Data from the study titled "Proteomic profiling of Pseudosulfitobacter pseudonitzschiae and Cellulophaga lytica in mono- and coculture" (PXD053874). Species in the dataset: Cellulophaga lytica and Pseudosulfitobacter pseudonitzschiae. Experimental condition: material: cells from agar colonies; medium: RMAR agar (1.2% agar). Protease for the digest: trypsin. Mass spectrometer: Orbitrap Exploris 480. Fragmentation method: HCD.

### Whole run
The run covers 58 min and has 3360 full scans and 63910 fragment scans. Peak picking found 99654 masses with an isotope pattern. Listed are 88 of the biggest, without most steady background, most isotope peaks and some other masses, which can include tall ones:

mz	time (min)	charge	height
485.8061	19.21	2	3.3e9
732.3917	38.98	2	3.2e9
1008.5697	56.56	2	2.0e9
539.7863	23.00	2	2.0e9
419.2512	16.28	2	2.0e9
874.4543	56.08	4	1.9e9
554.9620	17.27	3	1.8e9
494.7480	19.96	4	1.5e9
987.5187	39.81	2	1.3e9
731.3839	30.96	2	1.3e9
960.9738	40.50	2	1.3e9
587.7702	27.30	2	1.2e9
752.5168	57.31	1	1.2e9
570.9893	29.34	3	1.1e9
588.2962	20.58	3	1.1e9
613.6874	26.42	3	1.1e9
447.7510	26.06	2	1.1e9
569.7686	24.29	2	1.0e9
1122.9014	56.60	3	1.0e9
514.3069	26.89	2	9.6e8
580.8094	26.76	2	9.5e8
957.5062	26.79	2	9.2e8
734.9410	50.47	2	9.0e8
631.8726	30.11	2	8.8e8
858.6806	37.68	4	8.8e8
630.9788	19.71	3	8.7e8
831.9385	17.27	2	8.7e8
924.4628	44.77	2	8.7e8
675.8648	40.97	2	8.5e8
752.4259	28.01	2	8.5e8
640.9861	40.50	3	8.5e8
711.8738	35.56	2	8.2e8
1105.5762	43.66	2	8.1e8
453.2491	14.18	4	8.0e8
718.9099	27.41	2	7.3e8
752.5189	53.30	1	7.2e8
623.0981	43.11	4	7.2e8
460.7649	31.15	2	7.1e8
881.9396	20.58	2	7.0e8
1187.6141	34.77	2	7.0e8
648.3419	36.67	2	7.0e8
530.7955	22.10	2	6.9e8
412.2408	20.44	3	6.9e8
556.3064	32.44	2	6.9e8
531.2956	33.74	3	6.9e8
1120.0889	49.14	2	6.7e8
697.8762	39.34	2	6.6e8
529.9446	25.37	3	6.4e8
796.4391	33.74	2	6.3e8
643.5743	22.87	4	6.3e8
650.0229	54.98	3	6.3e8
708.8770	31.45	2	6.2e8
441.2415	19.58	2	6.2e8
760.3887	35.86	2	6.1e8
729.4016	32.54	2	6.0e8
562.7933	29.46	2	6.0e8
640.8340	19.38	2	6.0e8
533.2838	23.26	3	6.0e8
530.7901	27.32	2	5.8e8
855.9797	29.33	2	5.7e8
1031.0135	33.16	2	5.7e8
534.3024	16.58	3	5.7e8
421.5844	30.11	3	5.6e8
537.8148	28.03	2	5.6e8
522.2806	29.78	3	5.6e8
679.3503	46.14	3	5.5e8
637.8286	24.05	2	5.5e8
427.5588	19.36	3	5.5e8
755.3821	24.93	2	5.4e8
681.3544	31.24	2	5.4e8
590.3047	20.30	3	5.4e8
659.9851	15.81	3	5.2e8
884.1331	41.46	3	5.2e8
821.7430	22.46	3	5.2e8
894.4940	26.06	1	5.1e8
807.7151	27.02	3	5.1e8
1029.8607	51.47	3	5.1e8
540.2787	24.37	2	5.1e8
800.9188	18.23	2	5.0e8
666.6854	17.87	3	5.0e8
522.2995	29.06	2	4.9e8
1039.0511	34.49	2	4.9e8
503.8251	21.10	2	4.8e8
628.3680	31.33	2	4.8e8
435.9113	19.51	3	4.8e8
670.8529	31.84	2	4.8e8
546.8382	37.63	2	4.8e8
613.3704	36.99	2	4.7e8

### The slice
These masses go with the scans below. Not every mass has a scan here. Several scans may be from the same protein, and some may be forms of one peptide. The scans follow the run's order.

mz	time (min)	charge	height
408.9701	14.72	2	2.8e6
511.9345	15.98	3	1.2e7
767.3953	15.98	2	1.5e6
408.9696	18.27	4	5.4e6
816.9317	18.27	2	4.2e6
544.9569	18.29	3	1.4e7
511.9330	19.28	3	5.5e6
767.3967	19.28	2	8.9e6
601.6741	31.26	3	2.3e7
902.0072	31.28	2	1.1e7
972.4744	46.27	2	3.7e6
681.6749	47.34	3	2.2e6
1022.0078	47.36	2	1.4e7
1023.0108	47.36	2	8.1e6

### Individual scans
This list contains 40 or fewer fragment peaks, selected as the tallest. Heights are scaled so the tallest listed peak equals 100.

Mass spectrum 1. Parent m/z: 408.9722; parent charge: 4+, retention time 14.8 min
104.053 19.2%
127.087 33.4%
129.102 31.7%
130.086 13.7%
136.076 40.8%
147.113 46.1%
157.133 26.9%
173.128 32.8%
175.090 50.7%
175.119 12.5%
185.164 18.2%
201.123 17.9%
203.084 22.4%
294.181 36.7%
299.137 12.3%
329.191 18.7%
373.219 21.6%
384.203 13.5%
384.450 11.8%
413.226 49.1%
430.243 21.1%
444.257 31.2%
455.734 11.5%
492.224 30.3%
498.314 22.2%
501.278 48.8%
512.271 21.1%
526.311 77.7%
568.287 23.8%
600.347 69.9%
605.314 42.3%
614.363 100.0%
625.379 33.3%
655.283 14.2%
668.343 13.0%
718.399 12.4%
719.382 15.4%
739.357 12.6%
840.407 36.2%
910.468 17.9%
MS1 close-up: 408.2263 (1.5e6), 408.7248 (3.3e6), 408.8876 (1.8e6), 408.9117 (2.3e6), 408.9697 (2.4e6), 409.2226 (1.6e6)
Rank 1: VPTTVHC[+71.0371]DHLIQAK
Certainty: low, 55%
Other candidates: none
Peak assignments:
129.102 → y1-H2O
130.086 → y1-NH3
147.113 → y1
201.123 → y2-NH3
384.203 → y13^4
568.287 → y9^2
668.343 → y11^2

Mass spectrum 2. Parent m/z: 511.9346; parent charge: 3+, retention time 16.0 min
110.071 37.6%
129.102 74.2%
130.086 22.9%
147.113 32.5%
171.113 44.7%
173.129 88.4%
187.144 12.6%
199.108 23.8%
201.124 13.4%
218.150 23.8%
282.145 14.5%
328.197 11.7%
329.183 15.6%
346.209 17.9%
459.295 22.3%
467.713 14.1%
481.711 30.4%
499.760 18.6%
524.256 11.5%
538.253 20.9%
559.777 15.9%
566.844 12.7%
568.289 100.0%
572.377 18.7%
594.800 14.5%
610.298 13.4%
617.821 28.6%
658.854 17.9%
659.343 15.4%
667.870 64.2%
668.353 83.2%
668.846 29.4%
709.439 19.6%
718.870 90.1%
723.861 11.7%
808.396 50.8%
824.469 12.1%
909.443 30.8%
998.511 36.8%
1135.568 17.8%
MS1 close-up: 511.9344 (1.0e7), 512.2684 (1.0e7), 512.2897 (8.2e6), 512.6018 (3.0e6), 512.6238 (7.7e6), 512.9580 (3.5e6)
Rank 1: PTTVHC[+71.0371]DHLIQAK
Certainty: high, 90%
Other candidates: none
Peak assignments:
110.071 → imm H
129.102 → y1-H2O
130.086 → y1-NH3
147.113 → y1
171.113 → a2
199.108 → b2
201.124 → y2-NH3
218.150 → y2
282.145 → b3-H2O
328.197 → y3-H2O
329.183 → y3-NH3
346.209 → y3
459.295 → y4
481.711 → b8^2
499.760 → y8^2
538.253 → b9^2
559.777 → y9-NH3^2
568.289 → y9^2
572.377 → y5
594.800 → b10^2
617.821 → y10^2
659.343 → y11-H2O^2
668.353 → y11^2
709.439 → y6
718.870 → y12^2
824.469 → y7
998.511 → y8
1135.568 → y9

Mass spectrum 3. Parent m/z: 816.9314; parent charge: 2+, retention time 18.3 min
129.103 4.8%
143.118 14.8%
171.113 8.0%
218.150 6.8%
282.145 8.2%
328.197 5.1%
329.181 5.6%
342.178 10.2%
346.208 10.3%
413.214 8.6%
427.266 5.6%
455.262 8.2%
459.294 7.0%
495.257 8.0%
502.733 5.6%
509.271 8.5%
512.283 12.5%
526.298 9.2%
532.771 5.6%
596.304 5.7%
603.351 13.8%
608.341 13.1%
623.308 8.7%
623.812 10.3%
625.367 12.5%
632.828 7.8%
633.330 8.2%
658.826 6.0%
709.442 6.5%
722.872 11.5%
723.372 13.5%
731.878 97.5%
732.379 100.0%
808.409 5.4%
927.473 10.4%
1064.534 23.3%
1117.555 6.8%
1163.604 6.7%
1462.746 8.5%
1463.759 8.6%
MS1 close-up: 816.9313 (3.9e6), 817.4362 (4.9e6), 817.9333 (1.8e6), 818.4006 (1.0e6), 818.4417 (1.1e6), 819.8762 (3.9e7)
Relative to scan 2, the neutral mass is about 99.07 Da heavier. Shared peaks include that scan's y2, y3, y4 and y6.
Rank 1: VPTTVHC[+71.0371]DHLIQAK
Certainty: high, 85%
Other candidates: none
Peak assignments:
129.103 → y1-H2O
218.150 → y2
328.197 → y3-H2O
329.181 → y3-NH3
346.208 → y3
459.294 → y4
709.442 → y6
808.409 → prec-NH3^2
1117.555 → y9-H2O

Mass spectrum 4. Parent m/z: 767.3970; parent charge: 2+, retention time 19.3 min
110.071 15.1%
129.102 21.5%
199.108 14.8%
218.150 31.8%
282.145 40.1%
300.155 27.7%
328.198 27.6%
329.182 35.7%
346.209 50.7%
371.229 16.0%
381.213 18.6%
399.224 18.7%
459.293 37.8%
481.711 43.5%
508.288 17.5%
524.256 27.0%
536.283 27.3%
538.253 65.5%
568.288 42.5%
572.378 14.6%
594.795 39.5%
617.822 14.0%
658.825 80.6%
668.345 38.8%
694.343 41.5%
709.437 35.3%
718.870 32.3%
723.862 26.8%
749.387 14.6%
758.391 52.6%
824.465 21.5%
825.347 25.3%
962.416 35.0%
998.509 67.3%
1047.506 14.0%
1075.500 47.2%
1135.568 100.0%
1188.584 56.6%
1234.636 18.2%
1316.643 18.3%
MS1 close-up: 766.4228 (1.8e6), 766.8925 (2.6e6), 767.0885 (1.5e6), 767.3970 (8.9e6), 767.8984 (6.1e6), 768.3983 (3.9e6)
The same neutral mass as scan 2, at another charge, but 3 min later. Shared peaks include that scan's y6, y7, y8, y9, y9^2, y10^2, y11^2 and y12^2.
Rank 1: PTTVHC[+71.0371]DHLIQAK
Certainty: high, 90%
Other candidates: none
Peak assignments:
110.071 → imm H
129.102 → y1-H2O
199.108 → b2
218.150 → y2
282.145 → b3-H2O
300.155 → b3
328.198 → y3-H2O
329.182 → y3-NH3
346.209 → y3
371.229 → a4
381.213 → b4-H2O
399.224 → b4
459.293 → y4
481.711 → b8^2
508.288 → a5
536.283 → b5
538.253 → b9^2
568.288 → y9^2
572.378 → y5
594.795 → b10^2
617.822 → y10^2
658.825 → b11^2
668.345 → y11^2
694.343 → b12^2
709.437 → y6
718.870 → y12^2
758.391 → prec-H2O^2
824.465 → y7
962.416 → b8
998.509 → y8
1047.506 → a9
1075.500 → b9
1135.568 → y9
1188.584 → b10
1234.636 → y10
1316.643 → b11

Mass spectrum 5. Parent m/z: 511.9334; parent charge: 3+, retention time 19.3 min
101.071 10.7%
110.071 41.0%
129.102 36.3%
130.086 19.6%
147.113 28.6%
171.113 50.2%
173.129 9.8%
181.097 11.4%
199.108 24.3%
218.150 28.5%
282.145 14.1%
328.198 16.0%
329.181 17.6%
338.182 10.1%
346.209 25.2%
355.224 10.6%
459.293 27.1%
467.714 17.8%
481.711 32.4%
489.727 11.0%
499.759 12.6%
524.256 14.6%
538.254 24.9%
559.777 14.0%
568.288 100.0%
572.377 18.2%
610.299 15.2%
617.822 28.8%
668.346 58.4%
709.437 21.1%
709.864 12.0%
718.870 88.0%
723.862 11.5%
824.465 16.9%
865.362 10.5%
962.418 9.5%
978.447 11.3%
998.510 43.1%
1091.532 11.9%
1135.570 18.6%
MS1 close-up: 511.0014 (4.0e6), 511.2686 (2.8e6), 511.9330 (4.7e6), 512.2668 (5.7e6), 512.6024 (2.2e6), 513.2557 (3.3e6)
Same neutral mass as scan 4, at another charge and at about the same time. Recurring here: scan 4's y6, y7, y8, y9, y9^2, y10^2, y11^2 and y12^2.
Rank 1: PTTVHC[+71.0371]DHLIQAK
Certainty: high, 90%
Other candidates: none
Peak assignments:
101.071 → imm Q
110.071 → imm H
129.102 → y1-H2O
130.086 → y1-NH3
147.113 → y1
171.113 → a2
181.097 → b2-H2O
199.108 → b2
218.150 → y2
282.145 → b3-H2O
328.198 → y3-H2O
329.181 → y3-NH3
338.182 → TVH internal
346.209 → y3
355.224 → y6^2
459.293 → y4
481.711 → b8^2
499.759 → y8^2
538.254 → b9^2
559.777 → y9-NH3^2
568.288 → y9^2
572.377 → y5
617.822 → y10^2
668.346 → y11^2
709.437 → y6
709.864 → y12-H2O^2
718.870 → y12^2
824.465 → y7
962.418 → b8
998.510 → y8
1135.570 → y9

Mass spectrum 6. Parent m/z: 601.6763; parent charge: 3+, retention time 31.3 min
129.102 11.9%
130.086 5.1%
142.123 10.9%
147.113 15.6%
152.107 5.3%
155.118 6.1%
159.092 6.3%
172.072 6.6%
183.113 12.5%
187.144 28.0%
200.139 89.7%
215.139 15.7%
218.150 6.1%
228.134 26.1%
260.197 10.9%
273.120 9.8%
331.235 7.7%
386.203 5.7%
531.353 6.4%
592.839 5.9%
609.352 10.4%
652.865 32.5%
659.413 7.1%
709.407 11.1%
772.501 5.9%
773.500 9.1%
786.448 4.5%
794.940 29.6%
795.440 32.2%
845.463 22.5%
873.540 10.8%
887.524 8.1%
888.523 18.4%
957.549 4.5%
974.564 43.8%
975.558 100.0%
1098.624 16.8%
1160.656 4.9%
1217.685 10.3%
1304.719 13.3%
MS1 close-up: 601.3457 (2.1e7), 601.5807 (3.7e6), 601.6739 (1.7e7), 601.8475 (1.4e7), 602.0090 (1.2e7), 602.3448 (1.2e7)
Rank 1: LTGNISGWTSAKDVILK
Certainty: very high, 99%
Other candidates: none
Peak assignments:
129.102 → y1-H2O
130.086 → y1-NH3
147.113 → y1
159.092 → imm W
187.144 → y3^2
215.139 → b2
260.197 → y2
273.120 → TGN internal
386.203 → b4
609.352 → y11^2
652.865 → y12^2
709.407 → y13^2
794.940 → y15^2
795.440 → y15^2 M+1
845.463 → y16^2
873.540 → y8
1217.685 → y11
1304.719 → y12

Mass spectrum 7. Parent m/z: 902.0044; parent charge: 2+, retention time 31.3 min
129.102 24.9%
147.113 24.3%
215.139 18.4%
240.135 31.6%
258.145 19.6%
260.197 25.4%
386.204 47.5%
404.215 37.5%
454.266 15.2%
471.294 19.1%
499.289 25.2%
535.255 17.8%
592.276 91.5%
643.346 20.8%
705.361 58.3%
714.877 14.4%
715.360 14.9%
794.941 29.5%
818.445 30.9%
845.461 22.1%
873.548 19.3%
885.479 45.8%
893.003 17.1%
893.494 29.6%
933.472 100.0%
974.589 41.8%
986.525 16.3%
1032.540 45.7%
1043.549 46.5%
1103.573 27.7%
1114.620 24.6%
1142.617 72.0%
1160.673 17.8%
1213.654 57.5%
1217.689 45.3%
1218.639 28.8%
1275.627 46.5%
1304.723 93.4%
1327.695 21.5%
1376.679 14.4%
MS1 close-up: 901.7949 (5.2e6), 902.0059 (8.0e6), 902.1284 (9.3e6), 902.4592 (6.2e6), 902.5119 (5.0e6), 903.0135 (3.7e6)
The same neutral mass as scan 6, in a different charge state and at about the same time. Shared peaks include that scan's b4, y1, y2, y8, y11, y12, y15^2 and y16^2.
Rank 1: LTGNISGWTSAKDVILK
Certainty: very high, 99%
Other candidates: none
Peak assignments:
129.102 → y1-H2O
147.113 → y1
215.139 → b2
260.197 → y2
386.204 → b4
471.294 → a5
499.289 → b5
643.346 → b7
794.941 → y15^2
845.461 → y16^2
873.548 → y8
893.003 → prec-H2O^2
893.494 → prec-NH3^2
974.589 → y9
1160.673 → y10
1217.689 → y11
1304.723 → y12
Likely co-fragmented peptide: GTVATGRIETGVANTGDAVDIIGMGAEK (3+), giving b3 258.145, y4 404.215, y5 535.255, y6 592.276, y7 705.361, y8 818.445, b9 885.479, y9 933.472, b10 986.525, y10 1032.540, b11 1043.549, y11 1103.573, b12 1142.617, b13 1213.654, y13 1275.627, b14 1327.695, y14 1376.679

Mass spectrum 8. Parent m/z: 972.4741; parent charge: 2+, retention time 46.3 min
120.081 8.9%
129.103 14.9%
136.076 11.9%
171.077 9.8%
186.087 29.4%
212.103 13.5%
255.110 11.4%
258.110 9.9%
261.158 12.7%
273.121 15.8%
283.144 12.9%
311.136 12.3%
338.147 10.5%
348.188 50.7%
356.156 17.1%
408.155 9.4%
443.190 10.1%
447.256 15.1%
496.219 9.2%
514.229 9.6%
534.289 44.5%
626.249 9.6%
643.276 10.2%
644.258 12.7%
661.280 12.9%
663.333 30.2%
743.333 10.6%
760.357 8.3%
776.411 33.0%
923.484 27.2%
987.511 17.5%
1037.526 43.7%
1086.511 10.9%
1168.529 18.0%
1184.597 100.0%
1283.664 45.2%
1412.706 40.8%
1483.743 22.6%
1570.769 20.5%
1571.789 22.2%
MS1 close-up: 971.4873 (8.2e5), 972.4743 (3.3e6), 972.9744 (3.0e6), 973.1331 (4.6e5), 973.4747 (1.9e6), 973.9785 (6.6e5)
Rank 1: ANSTSAEVFNFLESVSNK
Certainty: very high, 99%
Other candidates: none
Peak assignments:
120.081 → imm F
129.103 → y1-H2O
186.087 → b2
255.110 → b3-H2O
261.158 → y2
273.121 → b3
348.188 → y3
356.156 → b4-H2O
443.190 → b5-H2O
447.256 → y4
514.229 → b6-H2O
534.289 → y5
644.258 → b7-NH3
661.280 → b7
663.333 → y6
776.411 → y7
923.484 → y8
1037.526 → y9
1168.529 → b11
1184.597 → y10
1283.664 → y11
1412.706 → y12
1483.743 → y13
1570.769 → y14

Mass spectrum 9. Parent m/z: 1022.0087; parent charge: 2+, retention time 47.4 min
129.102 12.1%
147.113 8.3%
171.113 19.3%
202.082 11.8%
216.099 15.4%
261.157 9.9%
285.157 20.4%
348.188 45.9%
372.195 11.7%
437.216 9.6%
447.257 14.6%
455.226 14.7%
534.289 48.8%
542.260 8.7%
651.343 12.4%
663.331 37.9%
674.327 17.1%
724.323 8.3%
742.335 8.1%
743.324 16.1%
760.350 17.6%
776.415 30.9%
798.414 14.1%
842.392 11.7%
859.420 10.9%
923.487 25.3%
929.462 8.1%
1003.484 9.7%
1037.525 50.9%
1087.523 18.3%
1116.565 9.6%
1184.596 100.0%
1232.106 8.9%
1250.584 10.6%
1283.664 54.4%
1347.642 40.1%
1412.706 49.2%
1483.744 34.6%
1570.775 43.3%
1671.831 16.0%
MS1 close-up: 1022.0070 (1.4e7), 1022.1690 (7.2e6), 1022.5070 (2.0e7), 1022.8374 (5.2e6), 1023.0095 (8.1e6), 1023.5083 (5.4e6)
Relative to scan 8, this peptide measures about 99.07 Da heavier. Recurring here: that scan's y7, y8, y9, y10, y11, y12, y13 and y14. Moved by the same mass: that scan's b2 to 285.157 (b3 here), b7 to 760.350 (b8 here).
Rank 1: VANSTSAEVFNFLESVSNK
Certainty: very high, 99%
Other candidates: none
Peak assignments:
129.102 → y1-H2O
147.113 → y1
171.113 → b2
202.082 → NS internal
261.157 → y2
285.157 → b3
348.188 → y3
447.257 → y4
455.226 → b5-H2O
534.289 → y5
542.260 → b6-H2O
663.331 → y6
742.335 → b8-H2O
743.324 → b8-NH3
760.350 → b8
776.415 → y7
842.392 → b9-NH3
859.420 → b9
923.487 → y8
1037.525 → y9
1184.596 → y10
1283.664 → y11
1412.706 → y12
1483.744 → y13
1570.775 → y14
1671.831 → y15
Likely co-fragmented peptide: NTNSAIDIFRVEENLPYGTMFGQTFAK (3+), giving b2 216.099, y6 651.343, y7 798.414, y8 929.462, y10 1087.523, y11 1250.584, y12 1347.642

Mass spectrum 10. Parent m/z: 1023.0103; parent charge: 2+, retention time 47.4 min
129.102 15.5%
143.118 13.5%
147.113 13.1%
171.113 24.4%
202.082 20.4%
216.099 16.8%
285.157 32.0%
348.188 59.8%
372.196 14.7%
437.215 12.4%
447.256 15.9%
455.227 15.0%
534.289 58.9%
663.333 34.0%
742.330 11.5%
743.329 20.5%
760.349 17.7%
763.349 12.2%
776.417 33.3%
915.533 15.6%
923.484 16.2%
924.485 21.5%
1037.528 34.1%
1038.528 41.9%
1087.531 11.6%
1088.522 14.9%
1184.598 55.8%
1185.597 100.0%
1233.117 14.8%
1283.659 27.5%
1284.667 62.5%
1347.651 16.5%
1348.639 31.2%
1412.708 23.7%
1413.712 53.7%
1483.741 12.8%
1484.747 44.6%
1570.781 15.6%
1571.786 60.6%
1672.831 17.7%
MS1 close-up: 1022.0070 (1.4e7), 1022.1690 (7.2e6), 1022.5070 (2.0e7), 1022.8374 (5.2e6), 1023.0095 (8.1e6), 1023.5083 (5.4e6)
Rank 1: VANSTSAEVFNFLESVSNK at M+2
Certainty: very high, 99%
Other candidates: none
Peak assignments:
129.102 → y1-H2O
143.118 → a2
147.113 → y1
171.113 → b2
202.082 → NS internal
285.157 → b3
348.188 → y3
447.256 → y4
455.227 → b5-H2O
534.289 → y5
663.333 → y6
743.329 → b8-NH3
760.349 → b8
776.417 → y7
923.484 → y8
924.485 → y8 M+1
1037.528 → y9
1038.528 → y9 M+1
1184.598 → y10
1185.597 → y10 M+1
1283.659 → y11
1284.667 → y11 M+1
1412.708 → y12
1413.712 → y12 M+1
1483.741 → y13
1484.747 → y13 M+1
1570.781 → y14
1571.786 → y14 M+1

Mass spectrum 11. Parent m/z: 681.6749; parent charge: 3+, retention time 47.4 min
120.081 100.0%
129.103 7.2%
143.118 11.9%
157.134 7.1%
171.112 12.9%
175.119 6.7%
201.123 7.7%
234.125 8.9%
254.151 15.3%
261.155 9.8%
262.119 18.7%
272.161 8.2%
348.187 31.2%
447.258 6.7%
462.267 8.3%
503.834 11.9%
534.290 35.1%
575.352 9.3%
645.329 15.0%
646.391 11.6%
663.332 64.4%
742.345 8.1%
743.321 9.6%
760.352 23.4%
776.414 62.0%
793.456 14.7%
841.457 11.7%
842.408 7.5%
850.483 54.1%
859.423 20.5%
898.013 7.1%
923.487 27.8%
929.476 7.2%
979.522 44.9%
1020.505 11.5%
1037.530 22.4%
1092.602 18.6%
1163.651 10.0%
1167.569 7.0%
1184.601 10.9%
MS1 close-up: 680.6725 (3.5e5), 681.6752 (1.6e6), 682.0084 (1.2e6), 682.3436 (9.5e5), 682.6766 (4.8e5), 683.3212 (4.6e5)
The same neutral mass as scan 9, in a different charge state and at about the same time. The peaks in common include that scan's y3, y4, y5, y6, y7, y8, y9 and y10.
Rank 1: VANSTSAEVFNFLESVSNK
Certainty: very high, 99%
Other candidates: none
Peak assignments:
120.081 → imm F
129.103 → y1-H2O
143.118 → a2
171.112 → b2
234.125 → FN-CO internal
261.155 → y2
262.119 → FN internal
348.187 → y3
447.258 → y4
534.290 → y5
645.329 → y6-H2O
663.332 → y6
742.345 → b8-H2O
743.321 → b8-NH3
760.352 → b8
776.414 → y7
859.423 → b9
923.487 → y8
1020.505 → y9-NH3
1037.530 → y9
1167.569 → y10-NH3
1184.601 → y10

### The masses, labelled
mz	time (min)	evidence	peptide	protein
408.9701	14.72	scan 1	VPTTVHC[+71.0371]DHLIQAK (uncertain)	Aconitate hydratase A (F0R9H9), if the peptide is right
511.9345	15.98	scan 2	PTTVHC[+71.0371]DHLIQAK	Aconitate hydratase A (F0R9H9)
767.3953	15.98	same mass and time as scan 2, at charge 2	PTTVHC[+71.0371]DHLIQAK	Aconitate hydratase A (F0R9H9)
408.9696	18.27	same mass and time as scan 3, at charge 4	VPTTVHC[+71.0371]DHLIQAK	Aconitate hydratase A (F0R9H9)
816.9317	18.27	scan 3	VPTTVHC[+71.0371]DHLIQAK	Aconitate hydratase A (F0R9H9)
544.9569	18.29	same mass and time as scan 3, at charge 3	VPTTVHC[+71.0371]DHLIQAK	Aconitate hydratase A (F0R9H9)
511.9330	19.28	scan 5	PTTVHC[+71.0371]DHLIQAK	Aconitate hydratase A (F0R9H9)
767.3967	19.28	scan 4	PTTVHC[+71.0371]DHLIQAK	Aconitate hydratase A (F0R9H9)
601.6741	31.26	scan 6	LTGNISGWTSAKDVILK	Aconitate hydratase A (F0R9H9)
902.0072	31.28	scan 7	LTGNISGWTSAKDVILK	Aconitate hydratase A (F0R9H9)
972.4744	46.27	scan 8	ANSTSAEVFNFLESVSNK	Aconitate hydratase A (F0R9H9)
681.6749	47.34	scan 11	VANSTSAEVFNFLESVSNK	Aconitate hydratase A (F0R9H9)
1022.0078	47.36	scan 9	VANSTSAEVFNFLESVSNK	Aconitate hydratase A (F0R9H9)
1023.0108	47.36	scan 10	VANSTSAEVFNFLESVSNK at M+2	Aconitate hydratase A (F0R9H9)

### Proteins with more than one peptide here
- Scans 2, 3, 4, 5, 6, 7, 8, 9, 10 and 11: 5 peptides of Aconitate hydratase A (Celly_0466, F0R9H9). These scans cover residues 88-101, 110-128 and 202-218 of its 755 residues. Scan 1 may belong here too.